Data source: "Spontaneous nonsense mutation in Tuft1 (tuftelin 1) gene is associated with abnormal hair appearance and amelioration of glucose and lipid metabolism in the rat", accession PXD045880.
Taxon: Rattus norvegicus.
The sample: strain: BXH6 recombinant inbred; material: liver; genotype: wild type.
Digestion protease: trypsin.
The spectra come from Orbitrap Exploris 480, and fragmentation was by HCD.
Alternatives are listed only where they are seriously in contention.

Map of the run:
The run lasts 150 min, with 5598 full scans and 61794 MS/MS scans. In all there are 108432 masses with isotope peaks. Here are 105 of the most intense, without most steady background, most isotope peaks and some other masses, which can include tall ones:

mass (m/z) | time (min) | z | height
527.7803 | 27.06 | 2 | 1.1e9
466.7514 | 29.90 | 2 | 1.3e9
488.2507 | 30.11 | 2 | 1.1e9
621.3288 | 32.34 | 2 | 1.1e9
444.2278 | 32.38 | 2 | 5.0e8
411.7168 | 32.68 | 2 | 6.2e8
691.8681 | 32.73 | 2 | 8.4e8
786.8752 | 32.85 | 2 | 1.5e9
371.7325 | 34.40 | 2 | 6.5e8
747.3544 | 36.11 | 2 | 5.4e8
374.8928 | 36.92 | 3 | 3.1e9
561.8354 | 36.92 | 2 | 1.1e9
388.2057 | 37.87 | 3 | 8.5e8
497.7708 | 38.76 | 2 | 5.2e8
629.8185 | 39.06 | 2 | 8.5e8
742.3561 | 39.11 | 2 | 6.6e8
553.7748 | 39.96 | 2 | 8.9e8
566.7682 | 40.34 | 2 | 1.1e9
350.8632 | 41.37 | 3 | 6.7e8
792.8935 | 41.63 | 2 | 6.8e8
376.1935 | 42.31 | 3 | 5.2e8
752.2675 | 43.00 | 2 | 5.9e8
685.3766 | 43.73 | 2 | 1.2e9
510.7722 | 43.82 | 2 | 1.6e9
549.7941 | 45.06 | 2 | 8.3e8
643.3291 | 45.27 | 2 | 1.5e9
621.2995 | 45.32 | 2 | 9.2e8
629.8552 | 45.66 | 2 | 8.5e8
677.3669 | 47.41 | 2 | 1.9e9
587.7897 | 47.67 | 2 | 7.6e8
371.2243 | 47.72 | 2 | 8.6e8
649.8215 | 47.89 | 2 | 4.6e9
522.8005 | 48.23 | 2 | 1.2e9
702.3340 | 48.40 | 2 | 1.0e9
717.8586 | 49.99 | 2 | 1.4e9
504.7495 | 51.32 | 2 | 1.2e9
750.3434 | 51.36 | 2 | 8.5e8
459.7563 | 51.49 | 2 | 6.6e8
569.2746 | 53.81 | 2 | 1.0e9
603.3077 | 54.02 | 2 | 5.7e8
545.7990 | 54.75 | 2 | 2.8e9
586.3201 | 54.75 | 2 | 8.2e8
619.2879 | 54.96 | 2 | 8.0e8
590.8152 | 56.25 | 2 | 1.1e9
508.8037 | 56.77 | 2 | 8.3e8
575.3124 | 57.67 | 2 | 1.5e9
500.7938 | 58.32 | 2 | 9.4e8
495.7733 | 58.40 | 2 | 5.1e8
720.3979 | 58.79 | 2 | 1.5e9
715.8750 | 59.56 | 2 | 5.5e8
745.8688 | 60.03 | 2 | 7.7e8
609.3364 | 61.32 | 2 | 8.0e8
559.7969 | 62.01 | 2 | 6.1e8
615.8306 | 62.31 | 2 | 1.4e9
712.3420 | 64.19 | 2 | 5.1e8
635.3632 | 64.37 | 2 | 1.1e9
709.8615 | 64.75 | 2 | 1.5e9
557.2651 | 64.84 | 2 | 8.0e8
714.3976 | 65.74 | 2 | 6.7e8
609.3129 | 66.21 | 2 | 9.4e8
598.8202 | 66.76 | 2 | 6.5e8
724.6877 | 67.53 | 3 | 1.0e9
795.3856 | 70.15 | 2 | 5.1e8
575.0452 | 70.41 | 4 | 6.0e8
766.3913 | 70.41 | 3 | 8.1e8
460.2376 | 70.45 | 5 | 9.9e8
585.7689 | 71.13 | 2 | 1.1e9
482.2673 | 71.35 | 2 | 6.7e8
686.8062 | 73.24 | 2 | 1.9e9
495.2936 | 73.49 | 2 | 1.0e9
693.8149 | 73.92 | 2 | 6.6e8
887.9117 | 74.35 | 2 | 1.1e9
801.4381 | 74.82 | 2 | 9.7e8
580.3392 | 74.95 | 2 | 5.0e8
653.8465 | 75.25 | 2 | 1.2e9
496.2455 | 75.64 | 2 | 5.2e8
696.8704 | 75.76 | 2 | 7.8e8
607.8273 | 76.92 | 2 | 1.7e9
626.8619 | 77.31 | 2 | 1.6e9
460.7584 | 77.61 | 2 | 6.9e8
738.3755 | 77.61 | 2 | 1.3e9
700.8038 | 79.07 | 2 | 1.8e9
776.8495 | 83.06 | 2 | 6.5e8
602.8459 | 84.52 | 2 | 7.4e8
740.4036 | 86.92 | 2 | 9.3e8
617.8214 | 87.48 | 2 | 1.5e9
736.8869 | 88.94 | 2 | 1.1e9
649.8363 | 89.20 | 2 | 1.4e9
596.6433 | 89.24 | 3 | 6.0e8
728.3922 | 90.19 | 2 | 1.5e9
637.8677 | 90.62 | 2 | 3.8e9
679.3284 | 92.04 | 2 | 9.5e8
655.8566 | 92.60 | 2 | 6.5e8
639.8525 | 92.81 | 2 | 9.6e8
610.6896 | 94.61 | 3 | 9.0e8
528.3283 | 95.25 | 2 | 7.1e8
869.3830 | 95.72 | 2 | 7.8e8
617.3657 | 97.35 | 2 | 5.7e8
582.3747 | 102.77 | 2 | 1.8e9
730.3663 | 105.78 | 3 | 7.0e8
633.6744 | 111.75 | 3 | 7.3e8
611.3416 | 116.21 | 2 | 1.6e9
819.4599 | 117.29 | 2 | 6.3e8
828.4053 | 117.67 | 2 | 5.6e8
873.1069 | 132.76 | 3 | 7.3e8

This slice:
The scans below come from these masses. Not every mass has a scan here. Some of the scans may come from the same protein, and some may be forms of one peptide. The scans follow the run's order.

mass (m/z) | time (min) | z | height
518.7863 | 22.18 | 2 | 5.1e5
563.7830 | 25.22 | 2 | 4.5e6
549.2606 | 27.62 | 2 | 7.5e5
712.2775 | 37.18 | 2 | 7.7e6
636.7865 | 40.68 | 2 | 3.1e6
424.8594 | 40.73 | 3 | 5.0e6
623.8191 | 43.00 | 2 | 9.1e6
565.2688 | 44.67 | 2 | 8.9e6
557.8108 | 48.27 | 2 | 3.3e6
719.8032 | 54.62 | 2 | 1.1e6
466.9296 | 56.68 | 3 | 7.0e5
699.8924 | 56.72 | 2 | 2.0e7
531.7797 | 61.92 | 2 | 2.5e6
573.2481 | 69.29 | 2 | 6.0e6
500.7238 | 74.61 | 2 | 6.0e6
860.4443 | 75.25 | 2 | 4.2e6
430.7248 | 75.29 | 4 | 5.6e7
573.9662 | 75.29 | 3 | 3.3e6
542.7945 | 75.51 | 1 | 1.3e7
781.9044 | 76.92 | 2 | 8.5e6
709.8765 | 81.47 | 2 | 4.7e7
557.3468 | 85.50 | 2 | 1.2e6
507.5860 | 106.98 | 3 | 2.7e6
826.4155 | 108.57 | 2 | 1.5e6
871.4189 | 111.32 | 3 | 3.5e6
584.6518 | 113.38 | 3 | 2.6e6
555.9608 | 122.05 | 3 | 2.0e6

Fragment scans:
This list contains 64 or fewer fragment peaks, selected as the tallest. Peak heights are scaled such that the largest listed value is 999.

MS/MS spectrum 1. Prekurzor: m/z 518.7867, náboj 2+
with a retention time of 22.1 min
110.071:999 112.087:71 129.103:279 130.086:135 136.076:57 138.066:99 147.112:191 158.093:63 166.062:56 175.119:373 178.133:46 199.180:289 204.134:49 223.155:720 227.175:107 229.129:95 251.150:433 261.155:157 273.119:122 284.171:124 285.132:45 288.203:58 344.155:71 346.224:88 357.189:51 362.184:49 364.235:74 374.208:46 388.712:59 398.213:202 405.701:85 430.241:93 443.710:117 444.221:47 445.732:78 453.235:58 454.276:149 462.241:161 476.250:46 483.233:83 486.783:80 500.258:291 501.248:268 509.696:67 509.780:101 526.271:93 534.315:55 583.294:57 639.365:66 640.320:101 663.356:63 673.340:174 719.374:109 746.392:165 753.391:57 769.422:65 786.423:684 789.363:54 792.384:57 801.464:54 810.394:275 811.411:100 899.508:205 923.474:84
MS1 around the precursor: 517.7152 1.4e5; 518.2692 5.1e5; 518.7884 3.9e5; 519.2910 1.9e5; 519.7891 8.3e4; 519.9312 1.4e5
What each peak is:
110.071 → immonium H
223.155 → a2
786.423 → y7
251.150 → b2
199.180 → int IL-CO
129.103 → y1-H2O
899.508 → y8
398.213 → y4
147.112 → y1
673.340 → y6
261.155 → y3
130.086 → y1-NH3
227.175 → int IL
509.780 → precursor-H2O++
526.271 → y5
346.224 → b3-H2O
445.732 → b8++
364.235 → b3
639.365 → b5
388.712 → b6++
204.134 → y2
Call: HILFQHGGK
Reliability: secure

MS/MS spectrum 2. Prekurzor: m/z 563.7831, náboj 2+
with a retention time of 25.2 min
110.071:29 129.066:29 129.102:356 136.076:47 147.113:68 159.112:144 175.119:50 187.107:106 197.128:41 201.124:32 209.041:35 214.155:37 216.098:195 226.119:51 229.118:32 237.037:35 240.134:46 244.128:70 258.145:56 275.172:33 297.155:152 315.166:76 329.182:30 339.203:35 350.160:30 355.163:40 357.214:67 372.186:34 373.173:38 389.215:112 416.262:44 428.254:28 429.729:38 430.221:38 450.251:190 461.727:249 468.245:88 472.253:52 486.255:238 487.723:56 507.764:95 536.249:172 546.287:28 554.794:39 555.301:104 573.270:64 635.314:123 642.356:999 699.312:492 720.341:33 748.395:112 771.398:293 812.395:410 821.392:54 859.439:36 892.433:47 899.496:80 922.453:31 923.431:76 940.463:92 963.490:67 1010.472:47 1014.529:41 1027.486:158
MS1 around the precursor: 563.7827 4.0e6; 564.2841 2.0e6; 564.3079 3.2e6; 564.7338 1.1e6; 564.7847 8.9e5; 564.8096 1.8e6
What each peak is:
699.312 → y5
812.395 → y6
129.102 → y1-H2O
536.249 → y4
1027.486 → y8
297.155 → b3-H2O
159.112 → a2
635.314 → y5-CH4SO
389.215 → y3
748.395 → y6-CH4SO
187.107 → b2
940.463 → y7
923.431 → y7-NH3
315.166 → b3
147.113 → y1
963.490 → y8-CH4SO
258.145 → y2-NH3
472.253 → y4-CH4SO
136.076 → immonium Y
1010.472 → y8-NH3
372.186 → y3-NH3
275.172 → y2
720.341 → b6-H2O
350.160 → y5++
329.182 → int SQL
428.254 → b4
Call: VSQLYM(+15.99)NQK
Reliability: secure
Probable co-eluting peptide: LDKEPEIQR/2 at m/z 564.31, with y1 175.119, b2 229.118, b3 357.214, y3 416.262, b4 486.255, y5 642.356, y6 771.398, y7 899.496

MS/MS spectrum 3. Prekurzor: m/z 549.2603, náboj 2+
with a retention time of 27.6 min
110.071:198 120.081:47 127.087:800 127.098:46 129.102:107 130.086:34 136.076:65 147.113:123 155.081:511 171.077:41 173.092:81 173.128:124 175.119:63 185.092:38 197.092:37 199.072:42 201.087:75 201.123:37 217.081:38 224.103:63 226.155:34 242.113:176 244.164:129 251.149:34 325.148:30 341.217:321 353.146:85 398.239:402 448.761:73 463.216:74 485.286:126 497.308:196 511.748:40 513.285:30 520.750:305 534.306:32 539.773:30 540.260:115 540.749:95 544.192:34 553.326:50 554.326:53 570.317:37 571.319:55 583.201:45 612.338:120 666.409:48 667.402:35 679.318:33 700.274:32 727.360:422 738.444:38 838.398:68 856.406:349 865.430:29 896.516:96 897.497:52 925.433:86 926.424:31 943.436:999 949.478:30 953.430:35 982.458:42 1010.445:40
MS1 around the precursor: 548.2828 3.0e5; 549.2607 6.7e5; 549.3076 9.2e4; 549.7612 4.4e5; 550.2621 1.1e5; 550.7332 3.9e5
What each peak is:
943.436 → y9
127.087 → a2
155.081 → b2
727.360 → y7
398.239 → y4
856.406 → y8
341.217 → y3
520.750 → y10++
497.308 → y5
242.113 → b3
244.164 → y2
147.113 → y1
612.338 → y6
540.260 → precursor-H2O++
129.102 → y1-H2O
540.749 → precursor-NH3++
925.433 → y9-H2O
353.146 → b4-H2O
463.216 → y9-H2O++
838.398 → y8-H2O
224.103 → b3-H2O
583.201 → b6-H2O
199.072 → int SE-H2O
511.748 → y10-H2O++
217.081 → int SE
185.092 → int PS
226.155 → y2-H2O
130.086 → y1-NH3
544.192 → int PSEDD
700.274 → b7
Call: GPSEDDVGPPK
Reliability: secure

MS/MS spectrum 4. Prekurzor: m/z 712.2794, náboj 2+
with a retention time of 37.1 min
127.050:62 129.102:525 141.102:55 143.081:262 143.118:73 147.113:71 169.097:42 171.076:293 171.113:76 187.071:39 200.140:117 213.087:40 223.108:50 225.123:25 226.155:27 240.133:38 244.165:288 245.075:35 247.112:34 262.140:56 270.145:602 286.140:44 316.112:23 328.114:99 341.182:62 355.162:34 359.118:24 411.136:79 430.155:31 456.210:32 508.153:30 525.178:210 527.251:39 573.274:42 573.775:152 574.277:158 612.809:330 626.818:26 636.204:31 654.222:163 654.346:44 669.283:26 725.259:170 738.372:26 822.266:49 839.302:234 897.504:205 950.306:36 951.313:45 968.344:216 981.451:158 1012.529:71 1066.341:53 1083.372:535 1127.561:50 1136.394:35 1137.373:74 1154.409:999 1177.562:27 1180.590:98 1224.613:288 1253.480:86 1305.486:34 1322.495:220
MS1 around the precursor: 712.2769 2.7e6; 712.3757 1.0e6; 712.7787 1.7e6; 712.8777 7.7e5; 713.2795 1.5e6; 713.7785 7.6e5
What each peak is:
129.102 → y1-H2O
525.178 → y4
411.136 → y3
147.113 → y1
950.306 → y7
508.153 → y4-NH3
Call: KMDVYIC(+45.99)NDC(+45.99)K
Reliability: favoured
Close rivals: KMDVYIC(+45.99)NC(+45.99)DK [outside chance]
These differ by one swap of neighbours.
Probable co-eluting peptide: AKPDDPSLLQDPK/2 at m/z 712.38, with b2 200.140, y2 244.165, y8 897.504, y9 1012.529, y10 1127.561, b11 1180.590, y11 1224.613

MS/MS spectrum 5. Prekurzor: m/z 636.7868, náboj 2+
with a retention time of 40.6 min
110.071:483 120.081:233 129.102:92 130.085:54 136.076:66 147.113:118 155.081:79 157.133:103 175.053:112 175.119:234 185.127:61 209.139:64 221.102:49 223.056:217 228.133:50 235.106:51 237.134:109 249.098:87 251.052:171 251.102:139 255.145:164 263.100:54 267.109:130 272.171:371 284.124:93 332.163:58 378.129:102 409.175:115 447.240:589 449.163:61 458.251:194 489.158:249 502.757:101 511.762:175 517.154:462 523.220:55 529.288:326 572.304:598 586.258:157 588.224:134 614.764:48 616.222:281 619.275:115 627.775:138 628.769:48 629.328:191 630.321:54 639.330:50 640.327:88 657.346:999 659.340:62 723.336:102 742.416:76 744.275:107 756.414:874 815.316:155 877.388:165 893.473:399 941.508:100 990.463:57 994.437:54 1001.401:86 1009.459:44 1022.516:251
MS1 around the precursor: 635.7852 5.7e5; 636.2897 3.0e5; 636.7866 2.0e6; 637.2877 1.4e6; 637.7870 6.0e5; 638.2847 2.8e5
What each peak is:
657.346 → y5
756.414 → y6
447.240 → y7++
110.071 → immonium H
517.154 → b4
893.473 → y7
272.171 → y2
529.288 → y4
616.222 → b5
1022.516 → y8
489.158 → a4
175.119 → y1
223.056 → a2
458.251 → y3
511.762 → y8++
251.052 → b2
255.145 → y2-NH3
586.258 → y9++
815.316 → b7
627.775 → precursor-H2O++
588.224 → a5
267.109 → int EH
237.134 → int HV
744.275 → b6
502.757 → y8-H2O++
249.098 → int EH-H2O
1001.401 → b8
209.139 → int HV-CO
228.133 → int VQ
Call: TC(+45.99)EHVQAWPR
Reliability: secure
Probable co-eluting peptide: FDDAVVQSDM(+15.99)K/2 at m/z 635.79, with y1 147.113, b2 263.100, b3 378.129, y3 409.175, b4 449.163, y6 723.336

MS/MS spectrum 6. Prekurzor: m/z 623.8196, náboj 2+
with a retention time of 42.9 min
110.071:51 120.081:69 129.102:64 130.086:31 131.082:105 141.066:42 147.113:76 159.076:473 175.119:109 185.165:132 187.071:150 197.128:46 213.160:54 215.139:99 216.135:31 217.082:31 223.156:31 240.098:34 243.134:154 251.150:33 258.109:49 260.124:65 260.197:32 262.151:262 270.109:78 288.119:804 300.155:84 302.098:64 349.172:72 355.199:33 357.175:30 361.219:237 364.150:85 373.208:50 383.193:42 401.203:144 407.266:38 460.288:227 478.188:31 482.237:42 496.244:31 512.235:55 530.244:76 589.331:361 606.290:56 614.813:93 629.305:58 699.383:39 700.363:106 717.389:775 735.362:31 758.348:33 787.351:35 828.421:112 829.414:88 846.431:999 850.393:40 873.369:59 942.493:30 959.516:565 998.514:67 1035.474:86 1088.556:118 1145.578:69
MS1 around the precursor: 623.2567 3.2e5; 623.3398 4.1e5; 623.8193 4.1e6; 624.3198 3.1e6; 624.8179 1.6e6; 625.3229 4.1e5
What each peak is:
846.431 → y7
288.119 → b3
717.389 → y6
959.516 → y8
159.076 → b2
589.331 → y5
262.151 → y2
361.219 → y3
460.288 → y4
243.134 → int EL
401.203 → b4
1088.556 → y9
828.421 → y7-H2O
175.119 → y1
700.363 → y6-NH3
131.082 → a2
215.139 → int EL-CO
614.813 → precursor-H2O++
300.155 → int GEL
270.109 → b3-H2O
530.244 → b5
1145.578 → y10
260.124 → a3
512.235 → b5-H2O
373.208 → a4
258.109 → int EQ
141.066 → b2-H2O
383.193 → b4-H2O
699.383 → y6-H2O
787.351 → b7
240.098 → int EQ-H2O
357.175 → int QEV
942.493 → y8-NH3
Call: TGELEQEVVSR
Reliability: secure
Probable co-eluting peptide: ADDADEFGYSR/2 at m/z 623.26, with b2 187.071, b3 302.098, y4 482.237, y5 629.305, y6 758.348, y7 873.369

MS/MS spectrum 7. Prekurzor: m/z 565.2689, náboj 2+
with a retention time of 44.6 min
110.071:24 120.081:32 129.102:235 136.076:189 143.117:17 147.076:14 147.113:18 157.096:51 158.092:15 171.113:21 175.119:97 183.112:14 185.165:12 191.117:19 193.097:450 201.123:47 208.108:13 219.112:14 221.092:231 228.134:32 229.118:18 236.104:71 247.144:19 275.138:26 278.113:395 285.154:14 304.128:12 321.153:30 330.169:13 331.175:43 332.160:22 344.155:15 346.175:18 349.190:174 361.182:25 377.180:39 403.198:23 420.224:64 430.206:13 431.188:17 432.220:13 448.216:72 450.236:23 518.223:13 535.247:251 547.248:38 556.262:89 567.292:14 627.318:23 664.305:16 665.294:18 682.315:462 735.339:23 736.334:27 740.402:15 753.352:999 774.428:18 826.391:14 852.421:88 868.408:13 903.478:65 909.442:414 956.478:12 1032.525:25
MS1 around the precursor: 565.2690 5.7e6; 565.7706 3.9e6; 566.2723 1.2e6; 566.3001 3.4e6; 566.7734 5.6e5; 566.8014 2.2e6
What each peak is:
753.352 → y7
682.315 → b7
193.097 → a2
909.442 → y9
278.113 → b3
535.247 → y5
129.102 → int GV-CO
221.092 → b2
136.076 → immonium Y
349.190 → a4
175.119 → y1
556.262 → precursor-H2O++
852.421 → y8
448.216 → b5
420.224 → a5
157.096 → int GV
377.180 → b4
120.081 → immonium F
228.134 → int GVA
361.182 → y3
735.339 → y7-H2O
171.113 → int VA
191.117 → int AF-CO
665.294 → y6-NH3
143.117 → int VA-CO
431.188 → y4-NH3
664.305 → b7-H2O
158.092 → y1-NH3
344.155 → y3-NH3
219.112 → int AF
518.223 → y5-NH3
430.206 → b5-H2O
Call: GYGVAFSSGER
Reliability: secure

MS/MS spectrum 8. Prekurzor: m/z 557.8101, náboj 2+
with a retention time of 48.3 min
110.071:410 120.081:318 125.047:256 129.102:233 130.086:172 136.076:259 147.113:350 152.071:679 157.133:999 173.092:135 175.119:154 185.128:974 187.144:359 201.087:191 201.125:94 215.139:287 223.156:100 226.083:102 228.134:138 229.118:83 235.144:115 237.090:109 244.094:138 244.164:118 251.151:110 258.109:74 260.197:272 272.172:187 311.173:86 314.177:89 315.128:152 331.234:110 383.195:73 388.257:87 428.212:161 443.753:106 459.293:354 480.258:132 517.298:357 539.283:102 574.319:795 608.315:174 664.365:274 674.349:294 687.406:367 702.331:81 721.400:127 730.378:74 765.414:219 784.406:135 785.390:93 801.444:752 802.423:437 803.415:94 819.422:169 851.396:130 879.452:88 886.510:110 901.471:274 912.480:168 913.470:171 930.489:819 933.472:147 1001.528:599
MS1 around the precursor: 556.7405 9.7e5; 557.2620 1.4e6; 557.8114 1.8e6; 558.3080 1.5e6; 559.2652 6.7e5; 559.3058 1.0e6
What each peak is:
157.133 → a2
185.128 → b2
930.489 → y8
574.319 → y5
801.444 → y7
1001.528 → y9
687.406 → y6
459.293 → y4
147.113 → y1
260.197 → y2
129.102 → y1-H2O
201.087 → int AE
130.086 → y1-NH3
913.470 → y8-NH3
912.480 → y8-H2O
428.212 → b4
315.128 → int AEN
228.134 → int NI
244.094 → int EN
173.092 → int AE-CO
226.083 → int EN-H2O
201.125 → int ID-CO
388.257 → y3
229.118 → int ID
Call: LAENIDAQLK
Reliability: secure

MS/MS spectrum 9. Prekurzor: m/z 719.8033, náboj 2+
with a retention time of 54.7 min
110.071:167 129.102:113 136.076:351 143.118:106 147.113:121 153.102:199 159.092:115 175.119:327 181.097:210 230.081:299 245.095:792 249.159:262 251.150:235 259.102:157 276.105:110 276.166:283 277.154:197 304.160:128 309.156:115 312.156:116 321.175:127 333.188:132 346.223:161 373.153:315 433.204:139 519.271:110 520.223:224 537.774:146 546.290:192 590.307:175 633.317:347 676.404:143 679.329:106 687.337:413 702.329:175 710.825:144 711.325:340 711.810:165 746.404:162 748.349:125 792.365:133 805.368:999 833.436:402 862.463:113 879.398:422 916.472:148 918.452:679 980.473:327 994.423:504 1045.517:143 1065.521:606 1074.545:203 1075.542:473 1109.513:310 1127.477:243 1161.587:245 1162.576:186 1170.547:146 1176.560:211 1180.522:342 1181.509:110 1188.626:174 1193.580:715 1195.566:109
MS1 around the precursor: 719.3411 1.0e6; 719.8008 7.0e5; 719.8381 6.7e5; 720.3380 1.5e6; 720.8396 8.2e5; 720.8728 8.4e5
What each peak is:
994.423 → y9
879.398 → y8
175.119 → y1
276.166 → y2
590.307 → y5
259.102 → b3
792.365 → y7
333.188 → y3
159.092 → immonium W
519.271 → y4
Call: SGNWDSSDAWGTR
Reliability: secure
Probable co-eluting peptide: TGTAEM(+15.99)SSILEER/2 at m/z 720.34, with y2 304.160, y3 433.204, y4 546.290, y6 746.404, y7 833.436, y8 980.473, y9 1109.513

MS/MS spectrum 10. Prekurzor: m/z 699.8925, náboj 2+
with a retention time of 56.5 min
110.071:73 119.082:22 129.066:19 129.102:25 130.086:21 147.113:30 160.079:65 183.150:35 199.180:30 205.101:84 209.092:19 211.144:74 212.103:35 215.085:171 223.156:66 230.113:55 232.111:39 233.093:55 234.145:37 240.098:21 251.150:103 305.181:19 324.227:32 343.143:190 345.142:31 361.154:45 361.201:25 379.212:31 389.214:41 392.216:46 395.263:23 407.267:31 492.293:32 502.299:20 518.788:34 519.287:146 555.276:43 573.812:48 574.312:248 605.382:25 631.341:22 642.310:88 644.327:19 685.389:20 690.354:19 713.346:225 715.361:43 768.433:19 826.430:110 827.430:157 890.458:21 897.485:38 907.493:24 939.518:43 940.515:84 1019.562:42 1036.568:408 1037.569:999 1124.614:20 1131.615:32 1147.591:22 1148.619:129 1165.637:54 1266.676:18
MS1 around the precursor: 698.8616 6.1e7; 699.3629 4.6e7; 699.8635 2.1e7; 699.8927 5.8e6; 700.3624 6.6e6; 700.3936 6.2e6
What each peak is:
1148.619 → y9
251.150 → b2
110.071 → immonium H
223.156 → a2
389.214 → y3
897.485 → b7
1131.615 → y9-NH3
492.293 → b4
379.212 → b3
147.113 → y1
129.102 → y1-H2O
361.201 → b3-H2O
605.382 → b5
907.493 → y7
631.341 → y5
130.086 → y1-NH3
890.458 → y7-NH3
1124.614 → b9
502.299 → y4
768.433 → b6
Call: HLQIIYEINQK
Reliability: secure
Probable co-eluting peptide: MTQPLIASYSASK/2 at m/z 698.86, with b2 233.093, y2 234.145, y3 305.181, b3 361.154, y4 392.216, y5 555.276, y6 642.310, y7 713.346, y8 826.430, y9 939.518, y10 1036.568

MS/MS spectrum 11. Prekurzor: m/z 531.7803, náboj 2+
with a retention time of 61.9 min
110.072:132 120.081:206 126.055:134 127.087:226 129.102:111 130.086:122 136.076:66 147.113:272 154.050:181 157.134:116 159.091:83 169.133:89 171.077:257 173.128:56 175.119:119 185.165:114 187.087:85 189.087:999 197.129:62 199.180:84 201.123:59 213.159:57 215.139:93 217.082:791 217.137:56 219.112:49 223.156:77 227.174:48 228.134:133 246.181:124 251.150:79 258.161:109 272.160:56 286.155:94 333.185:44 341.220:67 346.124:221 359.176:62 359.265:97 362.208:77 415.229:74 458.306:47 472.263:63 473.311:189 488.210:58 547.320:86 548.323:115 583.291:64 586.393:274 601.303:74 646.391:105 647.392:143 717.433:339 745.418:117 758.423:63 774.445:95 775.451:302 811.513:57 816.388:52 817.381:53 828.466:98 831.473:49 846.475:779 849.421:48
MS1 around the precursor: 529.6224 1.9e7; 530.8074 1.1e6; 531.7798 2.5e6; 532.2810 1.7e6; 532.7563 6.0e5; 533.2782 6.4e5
What each peak is:
189.087 → a2
217.082 → b2
846.475 → y7
717.433 → y6
586.393 → y5
147.113 → y1
346.124 → b3
473.311 → y4
228.134 → int LN
246.181 → y2
130.086 → y1-NH3
185.165 → int LV-CO
129.102 → y1-H2O
828.466 → y7-H2O
359.265 → y3
415.229 → y7-NH3++
341.220 → int LNL
359.176 → int MLN
213.159 → int LV
817.381 → b7
Call: SEEMLNLVK
Reliability: secure

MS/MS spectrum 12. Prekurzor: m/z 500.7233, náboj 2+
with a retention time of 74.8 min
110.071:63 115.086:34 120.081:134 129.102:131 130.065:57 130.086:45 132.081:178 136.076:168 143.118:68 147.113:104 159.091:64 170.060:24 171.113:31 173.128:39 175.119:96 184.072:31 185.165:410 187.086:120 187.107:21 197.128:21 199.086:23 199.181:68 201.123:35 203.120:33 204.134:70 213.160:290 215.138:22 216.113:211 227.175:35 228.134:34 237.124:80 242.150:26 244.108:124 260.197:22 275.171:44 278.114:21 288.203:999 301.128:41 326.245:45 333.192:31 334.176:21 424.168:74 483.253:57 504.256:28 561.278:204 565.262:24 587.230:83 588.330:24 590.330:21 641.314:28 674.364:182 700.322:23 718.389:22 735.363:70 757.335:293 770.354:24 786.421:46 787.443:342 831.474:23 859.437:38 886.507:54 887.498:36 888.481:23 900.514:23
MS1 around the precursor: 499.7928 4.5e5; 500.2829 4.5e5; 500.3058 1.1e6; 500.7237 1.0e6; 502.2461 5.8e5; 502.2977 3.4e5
What each peak is:
757.335 → y7
216.113 → a2
136.076 → immonium Y
129.102 → y1-H2O
244.108 → b2
147.113 → y1
587.230 → y5
424.168 → y4
204.134 → y2
159.091 → immonium W
130.086 → y1-NH3
275.171 → y3
301.128 → b3
700.322 → y6
187.107 → y2-NH3
334.176 → int GLY
Call: GWGLYC(+45.99)AGK
Reliability: secure

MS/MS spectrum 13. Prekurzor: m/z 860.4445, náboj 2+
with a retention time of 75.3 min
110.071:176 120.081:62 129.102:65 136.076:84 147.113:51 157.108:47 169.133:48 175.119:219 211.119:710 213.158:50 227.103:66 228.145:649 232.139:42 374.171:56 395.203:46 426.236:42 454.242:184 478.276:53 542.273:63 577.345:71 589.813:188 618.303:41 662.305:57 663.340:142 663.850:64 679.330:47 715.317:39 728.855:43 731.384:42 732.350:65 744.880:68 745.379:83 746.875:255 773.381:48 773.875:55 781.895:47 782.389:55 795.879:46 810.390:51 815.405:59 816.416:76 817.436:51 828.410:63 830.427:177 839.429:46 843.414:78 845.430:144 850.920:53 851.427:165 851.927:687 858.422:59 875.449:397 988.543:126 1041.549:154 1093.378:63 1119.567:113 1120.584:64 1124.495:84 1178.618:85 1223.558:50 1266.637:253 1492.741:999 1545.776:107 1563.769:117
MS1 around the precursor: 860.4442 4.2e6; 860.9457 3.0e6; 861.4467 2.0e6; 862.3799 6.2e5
What each peak is:
1492.741 → y12
211.119 → b2-NH3
851.927 → precursor-NH3++
228.145 → b2
875.449 → y7
746.875 → y12++
1266.637 → y10
175.119 → y1
589.813 → b10++
454.242 → b4
110.071 → immonium H
851.427 → precursor-H2O++
1041.549 → b9
845.430 → b7
663.340 → b11++
988.543 → y8
1119.567 → y9
1545.776 → b13
1178.618 → b10
136.076 → immonium Y
745.379 → b12++ 13C
816.416 → y13-NH3++
744.880 → b12++
227.103 → int PE
732.350 → b6
542.273 → y4
828.410 → b7-NH3
120.081 → immonium F
858.422 → y7-NH3
662.305 → y5-NH3
374.171 → int PEF
817.436 → a7
773.381 → b13++
157.108 → y1-H2O
679.330 → y5
395.203 → y3
232.139 → y2
715.317 → b6-NH3
Call: ARPEFMLPVHFYGR
Reliability: secure

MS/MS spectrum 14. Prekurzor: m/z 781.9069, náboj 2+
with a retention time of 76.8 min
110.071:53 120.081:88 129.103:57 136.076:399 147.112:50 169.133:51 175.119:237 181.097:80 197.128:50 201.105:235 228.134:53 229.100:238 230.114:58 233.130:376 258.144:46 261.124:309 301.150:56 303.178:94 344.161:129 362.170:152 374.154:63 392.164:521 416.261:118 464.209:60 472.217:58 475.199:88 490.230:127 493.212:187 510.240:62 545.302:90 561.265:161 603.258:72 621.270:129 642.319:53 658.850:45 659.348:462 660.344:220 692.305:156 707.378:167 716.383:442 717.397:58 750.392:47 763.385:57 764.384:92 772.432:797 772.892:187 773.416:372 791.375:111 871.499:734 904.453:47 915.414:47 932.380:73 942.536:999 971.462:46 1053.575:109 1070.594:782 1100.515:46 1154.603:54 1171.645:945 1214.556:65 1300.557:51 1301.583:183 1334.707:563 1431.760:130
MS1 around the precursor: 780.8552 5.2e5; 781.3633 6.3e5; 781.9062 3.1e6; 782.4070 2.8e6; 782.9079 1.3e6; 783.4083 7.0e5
What each peak is:
942.536 → y8
1171.645 → y10
772.432 → y6
1070.594 → y9
871.499 → y7
1334.707 → y11
392.164 → b3
659.348 → y5
716.383 → y12++
136.076 → immonium Y
233.130 → int PY-CO
261.124 → int PY
229.100 → b2
175.119 → y1
201.105 → a2
493.212 → b4
772.892 → precursor-H2O++
707.378 → y12-H2O++
561.265 → int PYTQA
692.305 → b6
362.170 → int PYT
1431.760 → y12
344.161 → int PYT-H2O
621.270 → b5
490.230 → int PYTQ
416.261 → y3
791.375 → b7
1053.575 → y9-NH3
303.178 → y2
545.302 → y4
475.199 → b4-H2O
603.258 → b5-H2O
374.154 → b3-H2O
230.114 → int TQ
763.385 → a7
301.150 → int TQA
642.319 → y5-NH3
228.134 → int IN
904.453 → b8
658.850 → y11-H2O++
Call: MPYTQAVINEIQR
Reliability: secure

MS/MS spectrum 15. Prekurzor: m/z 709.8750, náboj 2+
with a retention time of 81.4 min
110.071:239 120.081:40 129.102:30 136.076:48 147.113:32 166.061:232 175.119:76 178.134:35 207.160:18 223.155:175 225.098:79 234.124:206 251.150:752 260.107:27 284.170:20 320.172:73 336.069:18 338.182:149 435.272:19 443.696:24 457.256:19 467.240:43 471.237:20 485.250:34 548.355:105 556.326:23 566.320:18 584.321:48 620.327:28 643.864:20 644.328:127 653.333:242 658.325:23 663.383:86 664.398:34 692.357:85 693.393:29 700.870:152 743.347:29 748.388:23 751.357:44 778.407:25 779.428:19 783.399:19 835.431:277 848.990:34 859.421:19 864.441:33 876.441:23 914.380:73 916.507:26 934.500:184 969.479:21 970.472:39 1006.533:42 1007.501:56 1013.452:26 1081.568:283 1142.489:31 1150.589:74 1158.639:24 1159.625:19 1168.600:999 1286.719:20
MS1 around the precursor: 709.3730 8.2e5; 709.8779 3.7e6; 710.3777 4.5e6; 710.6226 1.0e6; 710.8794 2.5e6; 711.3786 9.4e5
What each peak is:
1168.600 → y10
251.150 → b2
1081.568 → y9
835.431 → y7
653.333 → y11++
110.071 → immonium H
934.500 → y8
223.155 → a2
700.870 → precursor-H2O++
338.182 → b3
644.328 → y11-H2O++
548.355 → y4
663.383 → y5
225.098 → int HS
175.119 → y1
1150.589 → y10-H2O
320.172 → b3-H2O
584.321 → b5
467.240 → b4-H2O
120.081 → immonium F
485.250 → b4
778.407 → y6
556.326 → a5
471.237 → int HSFV
457.256 → a4
435.272 → y3
Call: LHSFVGDDIFLR
Reliability: secure

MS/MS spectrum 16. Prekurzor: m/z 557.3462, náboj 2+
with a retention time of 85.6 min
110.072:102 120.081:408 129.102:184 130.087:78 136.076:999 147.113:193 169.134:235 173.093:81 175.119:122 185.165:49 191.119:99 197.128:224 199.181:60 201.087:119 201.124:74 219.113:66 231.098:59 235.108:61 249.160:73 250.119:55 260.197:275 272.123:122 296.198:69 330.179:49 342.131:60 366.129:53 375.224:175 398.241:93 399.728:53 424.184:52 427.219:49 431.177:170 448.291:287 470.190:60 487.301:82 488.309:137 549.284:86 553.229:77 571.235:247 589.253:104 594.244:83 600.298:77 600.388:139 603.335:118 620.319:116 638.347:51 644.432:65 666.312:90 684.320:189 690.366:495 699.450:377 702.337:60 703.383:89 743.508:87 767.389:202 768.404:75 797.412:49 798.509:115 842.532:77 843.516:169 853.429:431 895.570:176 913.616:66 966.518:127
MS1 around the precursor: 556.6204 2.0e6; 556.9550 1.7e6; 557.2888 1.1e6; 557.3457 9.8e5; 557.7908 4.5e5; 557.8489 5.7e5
What each peak is:
120.081 → immonium F
699.450 → y6
448.291 → y8++
895.570 → y8
600.388 → y5
175.119 → y1
798.509 → y7
191.119 → a2
487.301 → y4
296.198 → int PVV
219.113 → b2
Call: FAPVVLQALR
Reliability: secure

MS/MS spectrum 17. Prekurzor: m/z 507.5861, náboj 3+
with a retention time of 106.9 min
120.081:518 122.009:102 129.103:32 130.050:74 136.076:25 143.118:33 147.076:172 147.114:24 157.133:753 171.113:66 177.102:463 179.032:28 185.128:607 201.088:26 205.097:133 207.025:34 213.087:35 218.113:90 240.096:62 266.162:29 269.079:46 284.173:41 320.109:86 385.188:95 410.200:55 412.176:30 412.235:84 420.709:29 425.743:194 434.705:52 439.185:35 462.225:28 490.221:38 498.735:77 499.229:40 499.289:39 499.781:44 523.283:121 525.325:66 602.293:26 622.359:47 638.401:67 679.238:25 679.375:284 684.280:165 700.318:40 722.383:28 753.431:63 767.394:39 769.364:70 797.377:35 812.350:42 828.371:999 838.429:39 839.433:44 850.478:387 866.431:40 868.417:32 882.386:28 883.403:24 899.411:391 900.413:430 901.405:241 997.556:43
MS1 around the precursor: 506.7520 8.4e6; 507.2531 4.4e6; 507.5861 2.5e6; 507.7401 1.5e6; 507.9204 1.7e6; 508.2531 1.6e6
What each peak is:
120.081 → immonium F
177.102 → a2
850.478 → y8
425.743 → y8++
205.097 → b2
320.109 → int LGC(+45.99)
412.235 → y4
638.401 → y6
525.325 → y5
753.431 → y7
997.556 → y9
284.173 → y2
499.289 → y9++
129.103 → y1-H2O
266.162 → y2-H2O
602.293 → y11++
147.114 → y1
Call: GFLGC(+45.99)FPDIIGAHK
Reliability: secure

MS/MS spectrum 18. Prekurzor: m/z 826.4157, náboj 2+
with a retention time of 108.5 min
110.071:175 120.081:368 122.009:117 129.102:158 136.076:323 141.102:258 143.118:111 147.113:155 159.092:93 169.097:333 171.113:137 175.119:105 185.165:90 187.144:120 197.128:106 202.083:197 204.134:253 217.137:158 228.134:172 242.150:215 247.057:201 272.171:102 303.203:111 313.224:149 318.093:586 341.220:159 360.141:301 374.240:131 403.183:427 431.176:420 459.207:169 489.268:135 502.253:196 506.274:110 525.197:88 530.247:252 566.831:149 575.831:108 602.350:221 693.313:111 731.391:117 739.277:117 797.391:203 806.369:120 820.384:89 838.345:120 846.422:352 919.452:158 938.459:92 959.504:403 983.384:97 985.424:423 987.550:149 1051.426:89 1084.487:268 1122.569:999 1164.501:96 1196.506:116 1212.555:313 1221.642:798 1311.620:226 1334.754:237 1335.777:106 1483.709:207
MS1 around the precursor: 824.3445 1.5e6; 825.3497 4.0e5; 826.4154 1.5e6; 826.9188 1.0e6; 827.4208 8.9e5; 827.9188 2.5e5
What each peak is:
1122.569 → y10
1221.642 → y11
318.093 → b3
403.183 → a4
431.176 → b4
959.504 → y9
846.422 → y8
169.097 → b2
136.076 → immonium Y
360.141 → int PC(+45.99)I
141.102 → a2
204.134 → y2
530.247 → b5
602.350 → y6
1483.709 → y13
247.057 → int PC(+45.99)
502.253 → a5
228.134 → int AVG
459.207 → int PC(+45.99)IV
129.102 → y1-H2O
147.113 → y1
171.113 → int AV
489.268 → y5
374.240 → y4
731.391 → y7
693.313 → b6
143.118 → int AV-CO
303.203 → y3
Call: APC(+45.99)IVYIDEIDAVGK
Reliability: probable

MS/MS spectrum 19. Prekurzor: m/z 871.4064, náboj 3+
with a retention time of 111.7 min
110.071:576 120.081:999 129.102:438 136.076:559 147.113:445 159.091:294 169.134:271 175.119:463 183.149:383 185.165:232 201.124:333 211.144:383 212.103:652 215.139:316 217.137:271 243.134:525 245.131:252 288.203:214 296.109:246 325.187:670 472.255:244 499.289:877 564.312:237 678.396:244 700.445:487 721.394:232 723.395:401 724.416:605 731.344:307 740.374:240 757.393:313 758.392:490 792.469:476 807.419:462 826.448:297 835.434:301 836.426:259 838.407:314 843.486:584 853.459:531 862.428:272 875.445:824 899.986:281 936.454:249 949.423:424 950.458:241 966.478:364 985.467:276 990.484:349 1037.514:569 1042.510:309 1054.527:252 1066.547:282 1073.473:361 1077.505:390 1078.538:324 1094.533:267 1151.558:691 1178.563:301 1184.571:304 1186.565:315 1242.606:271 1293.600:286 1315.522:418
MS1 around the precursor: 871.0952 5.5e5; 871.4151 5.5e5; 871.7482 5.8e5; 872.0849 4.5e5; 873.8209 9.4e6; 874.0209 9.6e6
What each peak is:
875.445 → y7
1151.558 → b11
212.103 → int GGP
110.071 → immonium H
1037.514 → b9
147.113 → y1
129.102 → y1-H2O
1077.505 → y9
966.478 → b8
990.484 → y8
201.124 → a2
731.344 → y13++
1178.563 → y10
835.434 → b7
1293.600 → y11
1066.547 → a10
1094.533 → b10
296.109 → y2
721.394 → b6
Call: DIIEHLNMAGGPADTSDPLQQIC(+45.99)K
Reliability: probable

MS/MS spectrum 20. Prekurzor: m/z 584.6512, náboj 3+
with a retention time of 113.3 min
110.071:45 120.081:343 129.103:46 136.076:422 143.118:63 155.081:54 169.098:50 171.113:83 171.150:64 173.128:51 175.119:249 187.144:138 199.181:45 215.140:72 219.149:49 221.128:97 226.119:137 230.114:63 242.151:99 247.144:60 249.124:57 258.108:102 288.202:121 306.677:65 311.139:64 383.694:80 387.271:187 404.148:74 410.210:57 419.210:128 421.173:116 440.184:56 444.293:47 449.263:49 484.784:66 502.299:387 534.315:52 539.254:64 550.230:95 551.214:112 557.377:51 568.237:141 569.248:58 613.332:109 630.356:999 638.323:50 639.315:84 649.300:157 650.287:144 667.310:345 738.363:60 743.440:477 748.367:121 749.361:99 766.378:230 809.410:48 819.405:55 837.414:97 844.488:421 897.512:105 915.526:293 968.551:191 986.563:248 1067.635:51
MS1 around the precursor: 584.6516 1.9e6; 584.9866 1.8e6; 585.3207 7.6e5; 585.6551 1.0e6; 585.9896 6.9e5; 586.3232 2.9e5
What each peak is:
630.356 → y5
743.440 → y6
136.076 → immonium Y
844.488 → y7
502.299 → y4
667.310 → b5
120.081 → immonium F
915.526 → y8
175.119 → y1
986.563 → y9
766.378 → b6
968.551 → y9-H2O
387.271 → y3
649.300 → b5-H2O
650.287 → b5-NH3
568.237 → b4
187.144 → int TL-CO
288.202 → y2
748.367 → b6-H2O
421.173 → b3
551.214 → b4-NH3
613.332 → y5-NH3
897.512 → y8-H2O
258.108 → b2
242.151 → int LQ
837.414 → b7
550.230 → b4-H2O
639.315 → a5
171.113 → int VA
404.148 → b3-NH3
215.140 → int TL
484.784 → y9-H2O++
306.677 → y5-H2O++
539.254 → int EYFV
311.139 → int YF
143.118 → int VA-CO
230.114 → a2
247.144 → int FV
410.210 → int YFV
440.184 → int EYF
819.405 → b7-H2O
534.315 → y10-H2O++
219.149 → int FV-CO
449.263 → y8-H2O++
Call: QEYFVVAATLQDVIR
Reliability: secure

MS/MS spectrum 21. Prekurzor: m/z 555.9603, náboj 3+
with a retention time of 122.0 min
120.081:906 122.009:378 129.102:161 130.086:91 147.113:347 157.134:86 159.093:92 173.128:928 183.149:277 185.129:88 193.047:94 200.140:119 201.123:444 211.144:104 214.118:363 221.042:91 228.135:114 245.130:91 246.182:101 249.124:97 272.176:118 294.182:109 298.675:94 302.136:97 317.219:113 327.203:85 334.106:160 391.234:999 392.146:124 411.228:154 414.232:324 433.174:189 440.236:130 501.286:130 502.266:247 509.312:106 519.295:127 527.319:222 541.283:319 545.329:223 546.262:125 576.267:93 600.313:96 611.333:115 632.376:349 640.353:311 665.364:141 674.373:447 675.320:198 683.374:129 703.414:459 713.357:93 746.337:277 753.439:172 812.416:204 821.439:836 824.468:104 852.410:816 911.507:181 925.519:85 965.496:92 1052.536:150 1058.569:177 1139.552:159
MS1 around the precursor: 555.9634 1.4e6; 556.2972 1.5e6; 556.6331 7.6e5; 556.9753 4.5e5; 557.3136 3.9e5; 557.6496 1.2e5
What each peak is:
391.234 → y3
173.128 → a2
120.081 → immonium F
852.410 → y7
703.414 → y6
201.123 → b2
214.118 → int VN
632.376 → y5
147.113 → y1
414.232 → b4
502.266 → y4-NH3
527.319 → b5
129.102 → y1-H2O
1139.552 → y10
1052.536 → y9
501.286 → y4-H2O
683.374 → b7-H2O
519.295 → y4
200.140 → int NI-CO
228.135 → int NI
294.182 → y2
509.312 → b5-H2O
193.047 → int C(+45.99)A-CO
965.496 → y8
130.086 → y1-NH3
245.130 → int PF
221.042 → int C(+45.99)A
185.129 → int AL
157.134 → int AL-CO
327.203 → int VNI
Call: TVVNISSLC(+45.99)ALQPFK
Reliability: secure

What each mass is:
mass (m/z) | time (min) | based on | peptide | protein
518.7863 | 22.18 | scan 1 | HILFQHGGK | Fbxo6
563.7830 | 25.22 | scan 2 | VSQLYM(+15.99)NQK | Pygl
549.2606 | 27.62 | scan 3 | GPSEDDVGPPK | Ddx21
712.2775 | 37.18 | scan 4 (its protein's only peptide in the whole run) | KMDVYIC(+45.99)NDC(+45.99)K (uncertain) | Bptf, if the peptide is right (rests on one peptide)
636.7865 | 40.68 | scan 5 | TC(+45.99)EHVQAWPR | Cyp1a2
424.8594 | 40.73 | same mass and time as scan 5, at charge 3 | TC(+45.99)EHVQAWPR | Cyp1a2
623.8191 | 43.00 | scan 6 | TGELEQEVVSR | Dbnl
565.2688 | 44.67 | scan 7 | GYGVAFSSGER | Cyp2a1 (or a close relative)
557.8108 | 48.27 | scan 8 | LAENIDAQLK | Nup62
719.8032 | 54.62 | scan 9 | SGNWDSSDAWGTR | Snx9
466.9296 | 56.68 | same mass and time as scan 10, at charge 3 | HLQIIYEINQK | Pygl
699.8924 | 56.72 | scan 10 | HLQIIYEINQK | Pygl
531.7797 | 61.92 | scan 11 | SEEMLNLVK | Cyp1a2
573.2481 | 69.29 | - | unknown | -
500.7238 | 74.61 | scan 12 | GWGLYC(+45.99)AGK | Spr
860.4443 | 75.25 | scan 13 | ARPEFMLPVHFYGR | Pygl
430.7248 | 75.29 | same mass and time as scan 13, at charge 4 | ARPEFMLPVHFYGR | Pygl
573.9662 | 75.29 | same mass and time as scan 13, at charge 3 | ARPEFMLPVHFYGR | Pygl
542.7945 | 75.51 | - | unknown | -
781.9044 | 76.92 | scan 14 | MPYTQAVINEIQR | Cyp2a1 (or a close relative)
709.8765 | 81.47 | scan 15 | LHSFVGDDIFLR | Pygl
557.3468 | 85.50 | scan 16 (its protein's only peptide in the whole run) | FAPVVLQALR | Thnsl1 (rests on one peptide)
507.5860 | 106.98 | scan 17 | GFLGC(+45.99)FPDIIGAHK | Snx9
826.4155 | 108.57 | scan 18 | APC(+45.99)IVYIDEIDAVGK | Spg7
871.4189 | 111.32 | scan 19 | DIIEHLNMAGGPADTSDPLQQIC(+45.99)K | Nup62
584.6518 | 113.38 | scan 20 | QEYFVVAATLQDVIR | Pygl
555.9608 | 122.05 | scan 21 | TVVNISSLC(+45.99)ALQPFK | Spr

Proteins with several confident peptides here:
- Scans 2, 10, 13, 15 and 20: 5 peptides of Glycogen phosphorylase, liver form (Pygl, P09811). These scans cover residues 193-206, 296-310, 400-410, 522-533 and 788-796 of its 850 residues.
- Scans 5 and 11: 2 peptides of Cytochrome P450 1A2 (Cyp1a2, P04799). These scans cover residues 212-220 and 501-510 of its 513 residues.
- Scans 7 and 14: 2 peptides of Cytochrome P450 2A1 (Cyp2a1, P11711). These scans cover residues 112-122 and 347-359 of its 492 residues. Each could also come from a close relative.
- Scans 8 and 19: 2 peptides of Nuclear pore glycoprotein p62 (Nup62, P17955). These scans cover residues 439-448 and 456-479 of its 525 residues.
- Scans 9 and 17: 2 peptides of Sorting nexin 9 (Snx9, A0A8I6A3C7). These scans cover residues 180-192 and 562-575 of its 659 residues.
- Scans 12 and 21: 2 peptides of Sepiapterin reductase (Spr, P18297). These scans cover residues 152-175 of its 262 residues.